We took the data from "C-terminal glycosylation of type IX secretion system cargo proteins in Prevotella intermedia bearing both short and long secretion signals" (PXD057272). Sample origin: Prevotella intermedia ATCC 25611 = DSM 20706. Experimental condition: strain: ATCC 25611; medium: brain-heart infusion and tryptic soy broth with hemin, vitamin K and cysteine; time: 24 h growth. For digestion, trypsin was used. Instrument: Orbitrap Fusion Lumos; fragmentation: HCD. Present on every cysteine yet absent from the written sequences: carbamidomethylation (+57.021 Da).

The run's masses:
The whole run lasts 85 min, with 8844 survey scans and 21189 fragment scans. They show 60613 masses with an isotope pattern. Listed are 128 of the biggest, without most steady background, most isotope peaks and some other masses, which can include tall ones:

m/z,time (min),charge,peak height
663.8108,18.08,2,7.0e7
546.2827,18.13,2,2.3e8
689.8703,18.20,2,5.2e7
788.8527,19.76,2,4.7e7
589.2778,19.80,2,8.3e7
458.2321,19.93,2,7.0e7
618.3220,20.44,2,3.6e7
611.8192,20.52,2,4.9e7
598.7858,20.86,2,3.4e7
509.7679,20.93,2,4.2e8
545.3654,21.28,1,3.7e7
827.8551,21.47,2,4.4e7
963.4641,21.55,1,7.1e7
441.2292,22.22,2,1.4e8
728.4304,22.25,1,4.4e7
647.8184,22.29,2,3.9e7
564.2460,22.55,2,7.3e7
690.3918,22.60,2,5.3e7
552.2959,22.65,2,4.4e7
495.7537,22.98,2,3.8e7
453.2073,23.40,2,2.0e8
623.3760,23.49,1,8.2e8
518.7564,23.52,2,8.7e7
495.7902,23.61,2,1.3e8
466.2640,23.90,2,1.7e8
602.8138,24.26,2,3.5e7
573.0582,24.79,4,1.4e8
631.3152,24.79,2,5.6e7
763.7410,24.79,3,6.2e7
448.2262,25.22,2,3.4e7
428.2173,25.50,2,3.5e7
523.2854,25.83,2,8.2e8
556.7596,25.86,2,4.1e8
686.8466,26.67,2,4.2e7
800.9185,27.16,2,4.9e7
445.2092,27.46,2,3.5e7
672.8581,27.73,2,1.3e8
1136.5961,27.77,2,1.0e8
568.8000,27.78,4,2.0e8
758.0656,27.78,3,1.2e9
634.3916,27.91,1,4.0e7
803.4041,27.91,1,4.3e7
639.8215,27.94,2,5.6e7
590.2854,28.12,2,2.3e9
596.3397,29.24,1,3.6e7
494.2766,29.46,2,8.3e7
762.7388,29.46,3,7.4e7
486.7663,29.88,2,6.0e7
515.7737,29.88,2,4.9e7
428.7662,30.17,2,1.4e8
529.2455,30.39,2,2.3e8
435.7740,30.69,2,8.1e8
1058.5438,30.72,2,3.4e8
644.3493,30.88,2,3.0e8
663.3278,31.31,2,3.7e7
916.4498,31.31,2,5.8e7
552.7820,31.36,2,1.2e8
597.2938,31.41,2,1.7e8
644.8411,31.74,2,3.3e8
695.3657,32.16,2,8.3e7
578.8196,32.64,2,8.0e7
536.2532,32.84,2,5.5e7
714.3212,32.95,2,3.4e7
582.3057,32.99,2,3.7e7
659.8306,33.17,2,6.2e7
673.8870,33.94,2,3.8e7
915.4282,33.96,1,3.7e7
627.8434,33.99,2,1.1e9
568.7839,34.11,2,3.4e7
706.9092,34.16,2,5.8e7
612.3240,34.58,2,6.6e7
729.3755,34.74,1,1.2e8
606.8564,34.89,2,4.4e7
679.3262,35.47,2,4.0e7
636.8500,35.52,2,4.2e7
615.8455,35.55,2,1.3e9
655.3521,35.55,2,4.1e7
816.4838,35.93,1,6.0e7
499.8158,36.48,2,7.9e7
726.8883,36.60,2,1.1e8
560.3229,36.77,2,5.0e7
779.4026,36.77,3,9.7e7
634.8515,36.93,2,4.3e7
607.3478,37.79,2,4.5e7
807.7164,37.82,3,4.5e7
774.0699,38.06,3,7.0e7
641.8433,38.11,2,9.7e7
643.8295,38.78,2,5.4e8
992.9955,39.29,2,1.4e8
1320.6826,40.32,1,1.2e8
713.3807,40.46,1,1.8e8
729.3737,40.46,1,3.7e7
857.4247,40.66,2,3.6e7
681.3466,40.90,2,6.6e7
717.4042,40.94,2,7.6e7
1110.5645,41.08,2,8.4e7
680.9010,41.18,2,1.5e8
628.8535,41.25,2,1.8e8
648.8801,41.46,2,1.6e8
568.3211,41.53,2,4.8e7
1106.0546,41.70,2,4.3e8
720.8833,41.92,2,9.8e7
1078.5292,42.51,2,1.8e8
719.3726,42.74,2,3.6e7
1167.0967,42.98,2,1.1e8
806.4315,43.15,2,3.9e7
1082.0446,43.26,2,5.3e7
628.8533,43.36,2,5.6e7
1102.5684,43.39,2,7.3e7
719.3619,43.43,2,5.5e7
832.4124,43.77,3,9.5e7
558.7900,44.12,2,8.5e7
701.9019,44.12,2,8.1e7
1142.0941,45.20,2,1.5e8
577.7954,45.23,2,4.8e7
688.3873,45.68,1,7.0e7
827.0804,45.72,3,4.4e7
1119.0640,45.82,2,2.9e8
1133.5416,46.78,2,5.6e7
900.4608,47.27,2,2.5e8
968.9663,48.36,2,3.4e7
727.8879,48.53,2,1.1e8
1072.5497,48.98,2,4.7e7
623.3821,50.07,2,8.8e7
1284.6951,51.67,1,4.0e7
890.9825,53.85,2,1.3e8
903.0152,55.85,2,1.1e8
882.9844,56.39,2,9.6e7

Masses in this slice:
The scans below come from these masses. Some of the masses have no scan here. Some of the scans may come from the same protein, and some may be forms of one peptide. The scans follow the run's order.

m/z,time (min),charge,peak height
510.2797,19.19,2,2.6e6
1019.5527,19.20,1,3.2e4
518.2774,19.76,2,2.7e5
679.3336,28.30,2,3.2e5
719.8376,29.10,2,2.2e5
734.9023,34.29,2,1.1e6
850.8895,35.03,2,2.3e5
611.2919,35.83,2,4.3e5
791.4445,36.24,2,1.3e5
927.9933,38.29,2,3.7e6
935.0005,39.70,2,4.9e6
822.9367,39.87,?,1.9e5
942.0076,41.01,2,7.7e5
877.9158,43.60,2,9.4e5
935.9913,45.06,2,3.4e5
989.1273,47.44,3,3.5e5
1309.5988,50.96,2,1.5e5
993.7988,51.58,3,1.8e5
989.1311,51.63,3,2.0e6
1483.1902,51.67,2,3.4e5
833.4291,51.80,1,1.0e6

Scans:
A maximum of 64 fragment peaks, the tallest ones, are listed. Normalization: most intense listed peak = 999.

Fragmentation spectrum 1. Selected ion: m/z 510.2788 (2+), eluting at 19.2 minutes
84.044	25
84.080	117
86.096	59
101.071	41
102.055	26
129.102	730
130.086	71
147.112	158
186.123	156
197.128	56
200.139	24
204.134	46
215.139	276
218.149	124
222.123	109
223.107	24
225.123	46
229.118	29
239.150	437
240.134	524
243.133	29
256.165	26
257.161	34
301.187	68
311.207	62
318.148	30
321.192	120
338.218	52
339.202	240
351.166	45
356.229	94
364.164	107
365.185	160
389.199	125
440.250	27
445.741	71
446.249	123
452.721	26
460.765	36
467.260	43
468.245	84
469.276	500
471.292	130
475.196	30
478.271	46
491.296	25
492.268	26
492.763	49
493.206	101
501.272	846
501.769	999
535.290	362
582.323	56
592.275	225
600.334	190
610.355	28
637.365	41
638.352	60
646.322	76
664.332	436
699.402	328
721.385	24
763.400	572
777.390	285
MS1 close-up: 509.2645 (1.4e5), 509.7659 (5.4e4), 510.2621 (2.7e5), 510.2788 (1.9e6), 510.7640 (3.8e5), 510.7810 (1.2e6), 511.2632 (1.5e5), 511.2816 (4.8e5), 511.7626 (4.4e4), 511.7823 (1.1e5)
Fragment annotation:
ion	m/z
y1	147.11
y2	218.15
y3	365.19
y4	478.27
y5	535.29
y6	664.33
y7	763.40
y8^2	446.25
b2	257.16
b3	356.23
y1-H2O	129.10
y1-NH3	130.09
y2-H2O	200.14
y3-CH4SO	301.19
y5-CH4SO	471.29
y6-CH4SO	600.33
y6-H2O	646.32
y7-CH4SO	699.40
b2-H2O	239.15
b2-NH3	240.13
b3-H2O	338.22
b3-NH3	339.20
b4-H2O	467.26
b4-NH3	468.25
b6-H2O	637.37
b6-NH3	638.35
a1	101.07
precursor-H2O^2	501.27
precursor-NH3^2	501.77
int. VE	229.12
int. GIM[Oxidation]	318.15
immonium E-H2O	84.04
immonium K-NH3	84.08
immonium L/I	86.10
immonium E	102.06
First choice: QKVEGIM[Oxidation]AK
Chance of being right: 99%
Protein: Thioredoxin (CTI16_06425, A0A2G8I5H5)
Probably co-isolated: ELGKVECGK/2 at m/z 510.26, with y2 204.13, b2 243.13, y3 364.16, y4 493.21, y5 592.28, y7 777.39

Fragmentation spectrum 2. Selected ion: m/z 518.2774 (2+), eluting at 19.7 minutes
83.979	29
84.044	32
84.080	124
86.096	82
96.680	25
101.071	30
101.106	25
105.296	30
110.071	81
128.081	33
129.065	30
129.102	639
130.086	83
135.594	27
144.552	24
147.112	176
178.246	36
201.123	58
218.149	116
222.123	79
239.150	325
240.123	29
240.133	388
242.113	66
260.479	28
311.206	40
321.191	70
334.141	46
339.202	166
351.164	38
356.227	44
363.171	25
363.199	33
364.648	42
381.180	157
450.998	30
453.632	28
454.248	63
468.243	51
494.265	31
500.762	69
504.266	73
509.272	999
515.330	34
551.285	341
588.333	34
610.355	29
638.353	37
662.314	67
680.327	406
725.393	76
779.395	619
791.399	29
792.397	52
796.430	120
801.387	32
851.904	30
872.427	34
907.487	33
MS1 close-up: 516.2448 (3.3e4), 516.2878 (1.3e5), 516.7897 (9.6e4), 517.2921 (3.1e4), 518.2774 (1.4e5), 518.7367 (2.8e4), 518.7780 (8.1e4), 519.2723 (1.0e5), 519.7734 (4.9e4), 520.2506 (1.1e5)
Relative to scan 1, this peptide measures about 16.00 Da heavier. The peaks in common include scan 1's b3, y1 and y2. Moved by the same mass: scan 1's y3 to 381.18, y4 to 494.27, y5 to 551.29, y6 to 680.33, y7 to 779.40.
Fragment annotation:
ion	m/z
y1	147.11
y2	218.15
y3	381.18
y4	494.27
y5	551.29
y6	680.33
y7	779.40
y8	907.49
y8^2	454.25
b3	356.23
y1-H2O	129.10
y1-NH3	130.09
y2-NH3	201.12
y3-H2O	363.17
y6-H2O	662.31
b2-H2O	239.15
b2-NH3	240.13
b3-NH3	339.20
b4-NH3	468.24
b6-NH3	638.35
a1	101.07
precursor-H2O^2	509.27
int. GIM[Dioxidation]	334.14
immonium E-H2O	84.04
immonium K-NH3	84.08
immonium L/I	86.10
immonium K	101.11
First choice: QKVEGIM[Dioxidation]AK
Chance of being right: 90%
Protein: Thioredoxin (CTI16_06425, A0A2G8I5H5)

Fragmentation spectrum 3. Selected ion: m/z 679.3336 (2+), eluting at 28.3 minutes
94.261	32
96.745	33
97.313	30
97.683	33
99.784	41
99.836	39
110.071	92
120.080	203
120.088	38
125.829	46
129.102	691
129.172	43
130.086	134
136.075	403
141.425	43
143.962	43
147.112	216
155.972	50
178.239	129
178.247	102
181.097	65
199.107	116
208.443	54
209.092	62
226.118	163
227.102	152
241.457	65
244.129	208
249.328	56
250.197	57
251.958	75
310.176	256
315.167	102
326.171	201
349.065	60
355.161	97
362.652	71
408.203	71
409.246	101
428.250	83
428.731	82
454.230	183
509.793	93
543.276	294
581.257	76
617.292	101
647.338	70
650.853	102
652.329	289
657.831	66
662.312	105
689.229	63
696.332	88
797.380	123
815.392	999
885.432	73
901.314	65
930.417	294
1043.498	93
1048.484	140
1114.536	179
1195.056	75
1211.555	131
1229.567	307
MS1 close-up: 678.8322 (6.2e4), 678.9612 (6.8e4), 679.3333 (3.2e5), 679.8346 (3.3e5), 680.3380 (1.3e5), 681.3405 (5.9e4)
Fragment annotation:
ion	m/z
y1	147.11
y2	310.18
y5	617.29
y7	815.39
y7^2	408.20
y8	930.42
y9	1043.50
y10	1114.54
y11	1229.57
b2	244.13
b3	315.17
b4	428.25
b5	543.28
b9	885.43
b10	1048.48
b11	1211.56
y1-H2O	129.10
y1-NH3	130.09
y7-H2O	797.38
b2-H2O	226.12
b2-NH3	227.10
int. PT-H2O	181.10
int. PT	199.11
int. LDP	326.17
immonium Y	136.08
First choice: KDALDPTSGYYK
Chance of being right: 99%
Protein: Thioredoxin (CTI16_06425, A0A2G8I5H5)

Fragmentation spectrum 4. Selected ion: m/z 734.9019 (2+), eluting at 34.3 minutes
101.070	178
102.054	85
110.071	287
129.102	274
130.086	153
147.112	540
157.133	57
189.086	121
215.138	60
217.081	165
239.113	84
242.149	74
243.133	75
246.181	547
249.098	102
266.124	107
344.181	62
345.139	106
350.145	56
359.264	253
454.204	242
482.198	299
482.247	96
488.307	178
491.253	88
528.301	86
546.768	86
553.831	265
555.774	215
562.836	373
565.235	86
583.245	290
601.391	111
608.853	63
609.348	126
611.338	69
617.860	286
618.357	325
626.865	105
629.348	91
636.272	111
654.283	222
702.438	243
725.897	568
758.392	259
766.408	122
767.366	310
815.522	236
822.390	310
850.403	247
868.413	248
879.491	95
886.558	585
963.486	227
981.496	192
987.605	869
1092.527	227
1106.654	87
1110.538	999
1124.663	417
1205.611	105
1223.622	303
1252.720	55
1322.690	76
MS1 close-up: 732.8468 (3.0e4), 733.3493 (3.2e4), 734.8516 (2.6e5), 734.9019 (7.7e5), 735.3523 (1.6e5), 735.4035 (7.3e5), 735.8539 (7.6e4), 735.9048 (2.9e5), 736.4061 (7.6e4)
Fragment annotation:
ion	m/z
y1	147.11
y2	246.18
y3	359.26
y4	488.31
y5	601.39
y6	702.44
y7	815.52
y8	886.56
y9	987.61
y10	1124.66
y10^2	562.84
y11	1252.72
y11^2	626.87
b2	217.08
b3	345.14
b4	482.20
b5	583.25
b6	654.28
b7	767.37
b8	868.41
b9	981.50
b9^2	491.25
b10	1110.54
b10^2	555.77
b11	1223.62
b12	1322.69
y1-H2O	129.10
y1-NH3	130.09
y10-H2O	1106.65
y10-H2O^2	553.83
y11-H2O^2	617.86
y11-NH3^2	618.36
b5-H2O	565.24
b6-H2O	636.27
b8-H2O	850.40
b9-H2O	963.49
b9-H2O^2	482.25
b10-H2O	1092.53
b10-H2O^2	546.77
b11-H2O	1205.61
a2	189.09
a4	454.20
precursor-H2O^2	725.90
int. LT	215.14
int. HT	239.11
int. LE	243.13
int. QH	266.12
int. TLE	344.18
immonium Q	101.07
immonium E	102.05
immonium H	110.07
First choice: SEQHTALTLEIVK
Chance of being right: 99%
Protein: Thioredoxin (CTI16_06425, A0A2G8I5H5)

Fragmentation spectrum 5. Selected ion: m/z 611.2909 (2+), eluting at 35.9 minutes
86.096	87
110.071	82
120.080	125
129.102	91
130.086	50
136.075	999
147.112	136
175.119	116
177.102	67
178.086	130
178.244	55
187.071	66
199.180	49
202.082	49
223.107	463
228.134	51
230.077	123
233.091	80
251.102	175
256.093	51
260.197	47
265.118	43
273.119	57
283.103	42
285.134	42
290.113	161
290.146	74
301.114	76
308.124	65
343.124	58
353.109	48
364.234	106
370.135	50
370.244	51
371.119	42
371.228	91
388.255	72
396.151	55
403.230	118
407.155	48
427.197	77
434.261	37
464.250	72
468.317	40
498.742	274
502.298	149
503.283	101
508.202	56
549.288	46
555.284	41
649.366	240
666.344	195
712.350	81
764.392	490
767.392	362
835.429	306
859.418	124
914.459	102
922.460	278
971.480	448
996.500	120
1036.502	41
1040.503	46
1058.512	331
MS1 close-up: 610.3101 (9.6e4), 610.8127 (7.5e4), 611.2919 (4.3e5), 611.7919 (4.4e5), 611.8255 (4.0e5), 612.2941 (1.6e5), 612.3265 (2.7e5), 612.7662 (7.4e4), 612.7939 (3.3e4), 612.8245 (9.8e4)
Fragment annotation:
ion	m/z
y1	147.11
y2	260.20
y3	388.26
y4	503.28
y5	666.34
y6	767.39
y7	914.46
y8	971.48
y9	1058.51
b2	251.10
b3	308.12
y1-H2O	129.10
y1-NH3	130.09
y3-H2O	370.24
y3-NH3	371.23
y9-H2O	1040.50
b2-H2O	233.09
b3-H2O	290.11
a2	223.11
int. TY	265.12
int. YDQ	407.16
int. TYDQ	508.20
immonium L/I	86.10
immonium F	120.08
immonium Y	136.08
First choice: YSGFTYDQLK
Chance of being right: 99%
Protein: Thioredoxin (CTI16_06425, A0A2G8I5H5)

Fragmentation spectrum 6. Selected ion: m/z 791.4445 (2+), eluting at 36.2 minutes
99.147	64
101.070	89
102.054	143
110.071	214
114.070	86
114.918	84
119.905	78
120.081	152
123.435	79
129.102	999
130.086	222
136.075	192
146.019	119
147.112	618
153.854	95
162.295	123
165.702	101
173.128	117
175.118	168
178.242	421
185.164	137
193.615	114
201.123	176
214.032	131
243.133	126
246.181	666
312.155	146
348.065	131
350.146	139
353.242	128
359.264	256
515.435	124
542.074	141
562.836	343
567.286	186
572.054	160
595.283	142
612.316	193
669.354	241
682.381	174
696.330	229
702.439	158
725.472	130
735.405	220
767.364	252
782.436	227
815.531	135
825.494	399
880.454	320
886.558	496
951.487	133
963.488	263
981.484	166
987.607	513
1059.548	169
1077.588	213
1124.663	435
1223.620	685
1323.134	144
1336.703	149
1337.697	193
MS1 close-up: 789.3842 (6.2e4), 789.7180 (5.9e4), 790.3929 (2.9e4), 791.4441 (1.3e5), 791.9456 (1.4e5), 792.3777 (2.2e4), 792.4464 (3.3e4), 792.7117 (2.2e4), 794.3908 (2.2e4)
Against scan 4, the neutral mass is about 113.09 Da heavier. Shared peaks include scan 4's y1, y2, y3, y6, y8, y9, y10 and y10^2. Shifted by that mass: scan 4's b4 to 595.28 (b5 here), b5 to 696.33 (b6 here), b6 to 767.36 (b7 here), b7 to 880.45 (b8 here), b10 to 1223.62 (b11 here).
Fragment annotation:
ion	m/z
y1	147.11
y2	246.18
y3	359.26
y6	702.44
y8	886.56
y9	987.61
y10	1124.66
y10^2	562.84
b2	201.12
b5	595.28
b6	696.33
b7	767.36
b8	880.45
b11	1223.62
b11^2	612.32
b12	1336.70
y1-H2O	129.10
y1-NH3	130.09
y12-H2O^2	682.38
b3-H2O	312.16
b9-H2O	963.49
a2	173.13
a5	567.29
precursor-H2O^2	782.44
int. LE	243.13
immonium Q	101.07
immonium E	102.05
immonium H	110.07
b12 iso1	1337.70
First choice: LSEQHTALTLEIVK
Chance of being right: 99%
Protein: Thioredoxin (CTI16_06425, A0A2G8I5H5)

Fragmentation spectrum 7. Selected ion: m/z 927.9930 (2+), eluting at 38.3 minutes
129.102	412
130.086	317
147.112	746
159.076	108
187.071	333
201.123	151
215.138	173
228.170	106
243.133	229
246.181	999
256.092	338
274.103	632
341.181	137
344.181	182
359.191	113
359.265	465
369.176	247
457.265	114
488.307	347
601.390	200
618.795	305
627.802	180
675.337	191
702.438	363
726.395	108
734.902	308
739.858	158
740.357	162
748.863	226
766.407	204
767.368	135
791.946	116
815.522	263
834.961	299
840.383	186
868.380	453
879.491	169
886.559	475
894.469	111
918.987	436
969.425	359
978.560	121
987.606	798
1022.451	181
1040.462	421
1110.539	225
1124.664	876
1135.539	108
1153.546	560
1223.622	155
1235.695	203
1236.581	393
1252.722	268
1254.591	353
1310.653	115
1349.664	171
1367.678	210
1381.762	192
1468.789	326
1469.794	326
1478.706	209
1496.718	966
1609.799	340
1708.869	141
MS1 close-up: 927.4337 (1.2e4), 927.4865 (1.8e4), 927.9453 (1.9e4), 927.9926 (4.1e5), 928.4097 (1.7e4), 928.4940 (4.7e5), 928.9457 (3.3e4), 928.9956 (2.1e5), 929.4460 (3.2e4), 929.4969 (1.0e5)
Against scan 6, this peptide measures about 273.10 Da heavier. The peaks in common include that scan's y1, y2, y3, y6, y8, y9 and y10. Shifted by that mass: scan 6's b5 to 868.38 (b8 here), b6 to 969.43 (b9 here), b7 to 1040.46 (b10 here), b8 to 1153.55 (b11 here), b11 to 1496.72 (b14 here).
Fragment annotation:
ion	m/z
y1	147.11
y2	246.18
y3	359.27
y4	488.31
y5	601.39
y6	702.44
y7	815.52
y8	886.56
y9	987.61
y10	1124.66
y11	1252.72
y12	1381.76
y13	1468.79
y13^2	734.90
y15^2	834.96
b2	187.07
b3	274.10
b8	868.38
b9	969.43
b10	1040.46
b11	1153.55
b12	1254.59
b12^2	627.80
b13	1367.68
b14	1496.72
b14^2	748.86
b15	1609.80
b16	1708.87
y1-H2O	129.10
y1-NH3	130.09
y2-H2O	228.17
y11-NH3	1235.70
y13-NH3^2	726.40
b3-H2O	256.09
b4-H2O	369.18
b10-H2O	1022.45
b11-H2O	1135.54
b12-H2O	1236.58
b12-H2O^2	618.80
b13-H2O	1349.66
b13-H2O^2	675.34
b14-H2O	1478.71
b14-H2O^2	739.86
b14-NH3^2	740.36
a2	159.08
a8	840.38
precursor-H2O^2	918.99
int. SL	201.12
int. LT	215.14
int. LE	243.13
int. TLE	344.18
int. LTLE	457.27
y13 iso1	1469.79
First choice: GESLSEQHTALTLEIVK
Chance of being right: 99%
Protein: Thioredoxin (CTI16_06425, A0A2G8I5H5)

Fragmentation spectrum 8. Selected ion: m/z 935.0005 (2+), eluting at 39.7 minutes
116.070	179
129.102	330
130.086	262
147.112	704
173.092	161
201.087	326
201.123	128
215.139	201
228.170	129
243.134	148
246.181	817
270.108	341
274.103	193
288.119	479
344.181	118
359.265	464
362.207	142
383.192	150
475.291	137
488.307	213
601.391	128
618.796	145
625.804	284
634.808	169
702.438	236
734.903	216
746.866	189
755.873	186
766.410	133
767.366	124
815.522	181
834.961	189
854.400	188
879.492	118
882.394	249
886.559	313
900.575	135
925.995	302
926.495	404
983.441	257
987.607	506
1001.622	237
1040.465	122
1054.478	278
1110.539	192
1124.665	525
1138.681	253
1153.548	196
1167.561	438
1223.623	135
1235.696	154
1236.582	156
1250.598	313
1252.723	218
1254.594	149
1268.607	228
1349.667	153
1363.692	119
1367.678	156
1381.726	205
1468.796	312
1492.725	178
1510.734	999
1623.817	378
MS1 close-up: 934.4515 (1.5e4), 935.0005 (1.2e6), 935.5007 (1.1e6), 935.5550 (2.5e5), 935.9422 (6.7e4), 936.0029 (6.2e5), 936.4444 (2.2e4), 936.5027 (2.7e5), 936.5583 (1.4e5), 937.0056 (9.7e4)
Fragment annotation: -
First choice: none found

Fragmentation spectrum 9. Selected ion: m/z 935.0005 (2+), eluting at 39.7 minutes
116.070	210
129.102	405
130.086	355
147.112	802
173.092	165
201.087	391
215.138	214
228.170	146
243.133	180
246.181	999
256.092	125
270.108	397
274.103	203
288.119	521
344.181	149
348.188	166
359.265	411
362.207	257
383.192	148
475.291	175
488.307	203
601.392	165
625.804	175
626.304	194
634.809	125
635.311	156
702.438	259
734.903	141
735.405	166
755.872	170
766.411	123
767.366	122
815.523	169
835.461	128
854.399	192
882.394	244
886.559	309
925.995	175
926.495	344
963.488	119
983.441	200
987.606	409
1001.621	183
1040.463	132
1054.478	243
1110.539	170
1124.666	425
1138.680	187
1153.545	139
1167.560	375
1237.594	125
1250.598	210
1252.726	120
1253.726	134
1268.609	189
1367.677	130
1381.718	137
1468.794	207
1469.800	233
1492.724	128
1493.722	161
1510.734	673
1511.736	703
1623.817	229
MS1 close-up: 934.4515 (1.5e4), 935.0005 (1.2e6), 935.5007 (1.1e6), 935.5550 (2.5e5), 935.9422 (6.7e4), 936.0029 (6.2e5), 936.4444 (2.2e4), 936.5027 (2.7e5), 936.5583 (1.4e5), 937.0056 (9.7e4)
Relative to scan 7, the neutral mass is about 14.01 Da heavier. Recurring here: that scan's y6, y7, y8, y9, y10, y11, y13 and y13^2. Moved by the same mass: that scan's b2 to 201.09, b3 to 288.12, b8 to 882.39, b9 to 983.44, b10 to 1054.48.
Fragment annotation:
ion	m/z
y1	147.11
y2	246.18
y3	359.27
y4	488.31
y5	601.39
y6	702.44
y7	815.52
y8	886.56
y9	987.61
y10	1124.67
y11	1252.73
y13	1468.79
y13^2	734.90
b2	201.09
b3	288.12
b8	882.39
b9	983.44
b10	1054.48
b11	1167.56
b12	1268.61
b12^2	634.81
b14	1510.73
b14^2	755.87
b15	1623.82
y1-H2O	129.10
y1-NH3	130.09
y2-H2O	228.17
b3-H2O	270.11
b4-H2O	383.19
b12-H2O	1250.60
b12-H2O^2	625.80
b14-H2O	1492.72
b14-NH3	1493.72
a2	173.09
a8	854.40
precursor-H2O^2	926.00
precursor-NH3^2	926.50
int. LT	215.14
int. LE	243.13
int. E[Methyl]SL	344.18
b12-H2O^2 iso1	626.30
b12^2 iso1	635.31
y13^2 iso1	735.41
y11 iso1	1253.73
y13 iso1	1469.80
b14 iso1	1511.74
First choice: GE[Methyl]SLSEQHTALTLEIVK
Chance of being right: 90%
Protein: Thioredoxin (CTI16_06425, A0A2G8I5H5)

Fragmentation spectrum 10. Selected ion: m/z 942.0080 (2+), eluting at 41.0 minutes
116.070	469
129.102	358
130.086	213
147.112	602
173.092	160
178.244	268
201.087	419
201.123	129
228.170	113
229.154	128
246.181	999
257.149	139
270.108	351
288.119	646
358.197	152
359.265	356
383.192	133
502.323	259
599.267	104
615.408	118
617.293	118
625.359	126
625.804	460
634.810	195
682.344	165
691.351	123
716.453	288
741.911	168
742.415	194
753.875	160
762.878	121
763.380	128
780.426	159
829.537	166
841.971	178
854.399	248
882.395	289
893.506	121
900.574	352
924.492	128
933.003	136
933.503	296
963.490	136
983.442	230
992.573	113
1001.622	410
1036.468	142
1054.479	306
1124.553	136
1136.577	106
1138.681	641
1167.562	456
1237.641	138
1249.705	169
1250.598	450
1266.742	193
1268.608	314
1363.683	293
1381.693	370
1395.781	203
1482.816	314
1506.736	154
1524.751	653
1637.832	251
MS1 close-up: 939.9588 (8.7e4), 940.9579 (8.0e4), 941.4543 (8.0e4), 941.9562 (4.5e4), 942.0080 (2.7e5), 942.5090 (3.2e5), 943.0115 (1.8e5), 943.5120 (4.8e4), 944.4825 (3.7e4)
Against scan 9, the neutral mass is about 14.02 Da heavier. Shared peaks include scan 9's b9, b10, b11, b12, b12^2, y1, y2 and y3. Moved by the same mass, divided by the ion's charge: that scan's b14 to 1524.75, b14^2 to 762.88, b15 to 1637.83, y4 to 502.32, y5 to 615.41.
Fragment annotation:
ion	m/z
y1	147.11
y2	246.18
y3	359.27
y4	502.32
y5	615.41
y6	716.45
y7	829.54
y8	900.57
y9	1001.62
y10	1138.68
y11	1266.74
y12	1395.78
y13	1482.82
y13^2	741.91
y15^2	841.97
b2	201.09
b3	288.12
b8	882.40
b9	983.44
b10	1054.48
b11	1167.56
b12	1268.61
b12^2	634.81
b13	1381.69
b13^2	691.35
b14	1524.75
b14^2	762.88
b15	1637.83
y1-H2O	129.10
y1-NH3	130.09
y2-H2O	228.17
y2-NH3	229.15
y11-NH3	1249.71
y11-NH3^2	625.36
b3-H2O	270.11
b4-H2O	383.19
b6-H2O	599.27
b10-H2O	1036.47
b12-H2O	1250.60
b12-H2O^2	625.80
b13-H2O	1363.68
b13-H2O^2	682.34
b14-H2O	1506.74
b14-H2O^2	753.88
a2	173.09
a8	854.40
precursor-H2O^2	933.00
precursor-NH3^2	933.50
int. SL	201.12
int. LE[Methyl]	257.15
int. TLE[Methyl]	358.20
y13^2 iso1	742.42
b14^2 iso1	763.38
First choice: GE[Methyl]SLSEQHTALTLE[Methyl]IVK
Chance of being right: 90%
Protein: Thioredoxin (CTI16_06425, A0A2G8I5H5)

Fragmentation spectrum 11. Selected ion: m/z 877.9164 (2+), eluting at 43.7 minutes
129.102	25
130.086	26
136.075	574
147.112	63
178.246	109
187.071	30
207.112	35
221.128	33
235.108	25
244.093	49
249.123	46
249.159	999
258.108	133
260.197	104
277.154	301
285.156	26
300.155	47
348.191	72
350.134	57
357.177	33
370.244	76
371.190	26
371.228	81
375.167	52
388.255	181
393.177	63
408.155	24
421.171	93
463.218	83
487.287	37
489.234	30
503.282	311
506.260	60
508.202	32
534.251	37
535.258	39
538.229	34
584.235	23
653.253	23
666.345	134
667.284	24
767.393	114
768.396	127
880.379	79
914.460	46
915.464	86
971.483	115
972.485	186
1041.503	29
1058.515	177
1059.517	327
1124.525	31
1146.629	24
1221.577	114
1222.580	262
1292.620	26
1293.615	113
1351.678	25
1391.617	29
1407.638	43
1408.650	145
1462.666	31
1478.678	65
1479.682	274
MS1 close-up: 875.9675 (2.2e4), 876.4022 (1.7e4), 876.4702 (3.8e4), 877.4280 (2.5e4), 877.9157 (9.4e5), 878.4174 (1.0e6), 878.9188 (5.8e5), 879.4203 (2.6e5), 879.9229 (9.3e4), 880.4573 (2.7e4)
Against scan 5, this peptide measures about 533.25 Da heavier. The peaks in common include scan 5's y2, y3, y4, y5, y6, y7, y8 and y9.
Fragment annotation:
ion	m/z
y1	147.11
y2	260.20
y3	388.26
y4	503.28
y5	666.35
y6	767.39
y7	914.46
y8	971.48
y9	1058.52
y10	1221.58
y11	1292.62
y12	1407.64
y13	1478.68
b2	277.15
b3	348.19
b4	463.22
b5	534.25
y1-H2O	129.10
y1-NH3	130.09
y3-H2O	370.24
y3-NH3	371.23
a2	249.16
a5	506.26
int. AD	187.07
int. AY-CO	207.11
int. FT-CO	221.13
int. AY	235.11
int. DQ	244.09
int. FT	249.12
int. ADA	258.11
int. IAD	300.16
int. DAY	350.13
int. DQL	357.18
int. IADA	371.19
int. SGFT	393.18
int. ADAY	421.17
int. TYDQ	508.20
immonium Y	136.08
First choice: YIADAYSGFTYDQLK
Chance of being right: 99%
Protein: Thioredoxin (CTI16_06425, A0A2G8I5H5)

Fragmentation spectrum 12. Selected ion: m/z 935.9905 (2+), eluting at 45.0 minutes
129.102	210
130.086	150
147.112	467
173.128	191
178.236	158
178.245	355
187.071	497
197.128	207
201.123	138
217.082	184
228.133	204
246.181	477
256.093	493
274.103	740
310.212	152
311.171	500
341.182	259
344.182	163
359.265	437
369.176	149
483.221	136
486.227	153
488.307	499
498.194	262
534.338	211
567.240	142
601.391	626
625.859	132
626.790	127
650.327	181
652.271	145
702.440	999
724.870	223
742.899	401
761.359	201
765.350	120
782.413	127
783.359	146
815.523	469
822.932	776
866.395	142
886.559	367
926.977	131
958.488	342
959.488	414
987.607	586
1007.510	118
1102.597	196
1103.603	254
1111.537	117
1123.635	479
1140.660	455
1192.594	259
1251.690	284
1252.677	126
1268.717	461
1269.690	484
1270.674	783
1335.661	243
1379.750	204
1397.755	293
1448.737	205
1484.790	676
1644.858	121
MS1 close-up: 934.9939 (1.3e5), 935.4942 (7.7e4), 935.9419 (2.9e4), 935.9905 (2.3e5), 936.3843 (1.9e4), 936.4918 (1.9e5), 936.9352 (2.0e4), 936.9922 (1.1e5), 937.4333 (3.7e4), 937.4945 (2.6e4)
Against scan 7, this peptide measures about 15.99 Da heavier. Recurring here: scan 7's y2, y3, y4, y5, y6, y7, y8 and y9. Shifted by that mass, divided by the ion's charge: scan 7's y10 to 1140.66, y11 to 1268.72, y12 to 1397.76, y13 to 1484.79, y13^2 to 742.90.
Fragment annotation:
ion	m/z
y1	147.11
y2	246.18
y3	359.27
y4	488.31
y5	601.39
y6	702.44
y7	815.52
y8	886.56
y9	987.61
y10	1140.66
y11	1268.72
y12	1397.76
y13	1484.79
y13^2	742.90
b2	187.07
b3	274.10
y1-H2O	129.10
y1-NH3	130.09
y10-NH3	1123.64
y11-NH3	1251.69
y11-H2O^2	625.86
y12-H2O	1379.75
b3-H2O	256.09
b4-H2O	369.18
b12-H2O^2	626.79
precursor-H2O^2	926.98
int. SL-CO	173.13
int. SL	201.12
int. ES	217.08
int. TLE	344.18
int. SEQH[Oxidation]	498.19
First choice: GESLSEQH[Oxidation]TALTLEIVK
Chance of being right: 90%
Protein: Thioredoxin (CTI16_06425, A0A2G8I5H5)

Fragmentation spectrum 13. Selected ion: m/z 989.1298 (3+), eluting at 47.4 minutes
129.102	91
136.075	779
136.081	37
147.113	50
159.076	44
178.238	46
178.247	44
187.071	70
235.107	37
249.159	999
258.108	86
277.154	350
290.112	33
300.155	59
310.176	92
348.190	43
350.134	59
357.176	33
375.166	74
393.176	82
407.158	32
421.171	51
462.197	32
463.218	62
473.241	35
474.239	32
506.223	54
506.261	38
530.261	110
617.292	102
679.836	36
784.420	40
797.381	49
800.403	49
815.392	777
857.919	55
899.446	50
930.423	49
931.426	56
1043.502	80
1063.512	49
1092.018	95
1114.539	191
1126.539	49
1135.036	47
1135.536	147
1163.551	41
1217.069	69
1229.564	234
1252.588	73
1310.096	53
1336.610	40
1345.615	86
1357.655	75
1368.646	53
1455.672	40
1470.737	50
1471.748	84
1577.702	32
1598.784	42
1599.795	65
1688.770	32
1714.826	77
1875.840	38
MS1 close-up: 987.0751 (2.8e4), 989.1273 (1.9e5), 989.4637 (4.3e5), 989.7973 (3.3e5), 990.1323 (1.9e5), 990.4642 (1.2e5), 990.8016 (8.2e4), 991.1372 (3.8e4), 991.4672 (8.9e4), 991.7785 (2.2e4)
Compared with scan 11, this peptide measures about 1210.55 Da heavier. The peaks in common include that scan's b2, b3, b4 and y1. Moved by the same mass: that scan's y2 to 1470.74 (y13 here).
Fragment annotation:
ion	m/z
y1	147.11
y2	310.18
y3	473.24
y4	530.26
y5	617.29
y7	815.39
y8	930.42
y9	1043.50
y10	1114.54
y11	1229.56
y12	1357.66
y13	1470.74
y20^2	1135.04
b2	277.15
b3	348.19
b4	463.22
y1-H2O	129.10
y7-H2O	797.38
y24-NH3^2	1336.61
a2	249.16
int. AD-CO	159.08
int. AD	187.07
int. AY	235.11
int. ADA	258.11
int. IAD	300.16
int. DAY	350.13
int. DQL	357.18
int. SGFT	393.18
int. YDQ	407.16
int. ADAY	421.17
int. PTSGY	506.22
immonium Y	136.08
y8 iso1	931.43
y13 iso1	1471.75
First choice: YIADAYSGFTYDQLKDALDPTSGYYK
Chance of being right: 99%
Protein: Thioredoxin (CTI16_06425, A0A2G8I5H5)

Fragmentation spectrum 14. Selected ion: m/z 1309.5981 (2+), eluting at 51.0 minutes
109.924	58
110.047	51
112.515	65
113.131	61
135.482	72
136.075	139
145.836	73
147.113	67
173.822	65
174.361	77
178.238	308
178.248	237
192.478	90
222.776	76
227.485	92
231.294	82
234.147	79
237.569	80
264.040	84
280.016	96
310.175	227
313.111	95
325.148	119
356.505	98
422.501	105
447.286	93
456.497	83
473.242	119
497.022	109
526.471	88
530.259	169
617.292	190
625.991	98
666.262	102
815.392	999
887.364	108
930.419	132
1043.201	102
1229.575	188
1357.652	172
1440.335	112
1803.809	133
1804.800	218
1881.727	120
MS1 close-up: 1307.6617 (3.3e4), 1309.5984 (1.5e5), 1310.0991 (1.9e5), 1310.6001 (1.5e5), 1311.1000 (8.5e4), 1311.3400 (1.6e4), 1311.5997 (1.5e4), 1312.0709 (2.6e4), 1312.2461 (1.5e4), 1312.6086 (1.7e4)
Against scan 13, the neutral mass is about 347.19 Da lighter. Shared peaks include scan 13's y2, y3, y4, y5, y7, y8, y11 and y12.
Fragment annotation:
ion	m/z
y1	147.11
y2	310.18
y3	473.24
y4	530.26
y5	617.29
y7	815.39
y8	930.42
y11	1229.58
y12	1357.65
b16	1803.81
b8-H2O	887.36
immonium Y	136.08
b16 iso1	1804.80
First choice: DAYSGFTYDQLKDALDPTSGYYK
Chance of being right: 90%
Protein: Thioredoxin (CTI16_06425, A0A2G8I5H5)

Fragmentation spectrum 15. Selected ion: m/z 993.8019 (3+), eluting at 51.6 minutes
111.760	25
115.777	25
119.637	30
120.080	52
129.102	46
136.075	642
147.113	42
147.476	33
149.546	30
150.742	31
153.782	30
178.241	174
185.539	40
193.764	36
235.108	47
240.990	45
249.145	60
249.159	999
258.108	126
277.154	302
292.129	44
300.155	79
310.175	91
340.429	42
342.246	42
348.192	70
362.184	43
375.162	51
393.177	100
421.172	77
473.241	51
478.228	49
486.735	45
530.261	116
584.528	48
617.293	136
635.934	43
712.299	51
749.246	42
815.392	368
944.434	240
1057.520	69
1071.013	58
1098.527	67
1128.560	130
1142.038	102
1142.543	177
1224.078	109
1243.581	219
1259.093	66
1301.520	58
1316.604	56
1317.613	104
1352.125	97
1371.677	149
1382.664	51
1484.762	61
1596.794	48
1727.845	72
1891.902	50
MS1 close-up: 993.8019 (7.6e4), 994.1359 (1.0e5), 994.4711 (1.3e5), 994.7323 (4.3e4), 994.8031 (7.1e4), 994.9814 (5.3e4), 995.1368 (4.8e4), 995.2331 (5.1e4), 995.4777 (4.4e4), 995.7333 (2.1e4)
Fragment annotation: -
First choice: not identified

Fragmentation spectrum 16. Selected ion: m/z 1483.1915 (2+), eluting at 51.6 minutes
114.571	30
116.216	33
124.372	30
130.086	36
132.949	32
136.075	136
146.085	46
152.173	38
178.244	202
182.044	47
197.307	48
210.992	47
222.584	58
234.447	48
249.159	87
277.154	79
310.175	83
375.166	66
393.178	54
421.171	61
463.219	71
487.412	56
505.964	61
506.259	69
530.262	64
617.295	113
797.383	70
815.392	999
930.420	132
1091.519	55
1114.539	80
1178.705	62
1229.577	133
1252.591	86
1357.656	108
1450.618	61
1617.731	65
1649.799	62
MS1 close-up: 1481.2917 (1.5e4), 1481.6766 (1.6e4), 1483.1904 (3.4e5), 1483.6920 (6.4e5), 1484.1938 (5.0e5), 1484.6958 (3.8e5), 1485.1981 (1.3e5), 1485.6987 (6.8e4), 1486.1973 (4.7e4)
The same neutral mass as scan 13, in a different charge state, but 4 min later. The peaks in common include scan 13's y2, y4, y5, y7, y8, y10, y11 and y12.
Fragment annotation:
ion	m/z
y2	310.18
y4	530.26
y5	617.30
y7	815.39
y8	930.42
y10	1114.54
y11	1229.58
y12	1357.66
y19^2	1091.52
b2	277.15
b4	463.22
y1-NH3	130.09
y7-H2O	797.38
a2	249.16
int. SGFT	393.18
int. ADAY	421.17
immonium Y	136.08
First choice: YIADAYSGFTYDQLKDALDPTSGYYK
Chance of being right: 90%
Protein: Thioredoxin (CTI16_06425, A0A2G8I5H5)

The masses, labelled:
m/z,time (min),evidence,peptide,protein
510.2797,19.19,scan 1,QKVEGIM[Oxidation]AK,Thioredoxin (A0A2G8I5H5)
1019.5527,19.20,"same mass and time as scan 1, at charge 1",QKVEGIM[Oxidation]AK,Thioredoxin (A0A2G8I5H5)
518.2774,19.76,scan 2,QKVEGIM[Dioxidation]AK,Thioredoxin (A0A2G8I5H5)
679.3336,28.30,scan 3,KDALDPTSGYYK,Thioredoxin (A0A2G8I5H5)
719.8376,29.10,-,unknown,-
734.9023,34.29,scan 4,SEQHTALTLEIVK,Thioredoxin (A0A2G8I5H5)
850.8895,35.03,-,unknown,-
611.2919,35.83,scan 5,YSGFTYDQLK,Thioredoxin (A0A2G8I5H5)
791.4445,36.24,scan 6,LSEQHTALTLEIVK,Thioredoxin (A0A2G8I5H5)
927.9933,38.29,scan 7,GESLSEQHTALTLEIVK,Thioredoxin (A0A2G8I5H5)
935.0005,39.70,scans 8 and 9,GE[Methyl]SLSEQHTALTLEIVK,Thioredoxin (A0A2G8I5H5)
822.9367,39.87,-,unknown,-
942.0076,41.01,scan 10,GE[Methyl]SLSEQHTALTLE[Methyl]IVK,Thioredoxin (A0A2G8I5H5)
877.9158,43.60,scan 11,YIADAYSGFTYDQLK,Thioredoxin (A0A2G8I5H5)
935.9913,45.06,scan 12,GESLSEQH[Oxidation]TALTLEIVK,Thioredoxin (A0A2G8I5H5)
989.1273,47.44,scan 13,YIADAYSGFTYDQLKDALDPTSGYYK,Thioredoxin (A0A2G8I5H5)
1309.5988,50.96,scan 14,DAYSGFTYDQLKDALDPTSGYYK,Thioredoxin (A0A2G8I5H5)
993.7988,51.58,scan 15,unknown,-
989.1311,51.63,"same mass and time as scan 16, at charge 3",YIADAYSGFTYDQLKDALDPTSGYYK,Thioredoxin (A0A2G8I5H5)
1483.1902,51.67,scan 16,YIADAYSGFTYDQLKDALDPTSGYYK,Thioredoxin (A0A2G8I5H5)
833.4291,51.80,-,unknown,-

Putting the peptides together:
- Scans 1, 2, 3, 4, 5, 6, 7, 9, 10, 11, 12, 13, 14 and 16: 9 peptides of Thioredoxin (CTI16_06425, A0A2G8I5H5). These scans cover residues 62-87 and 98-123 of its 280 residues.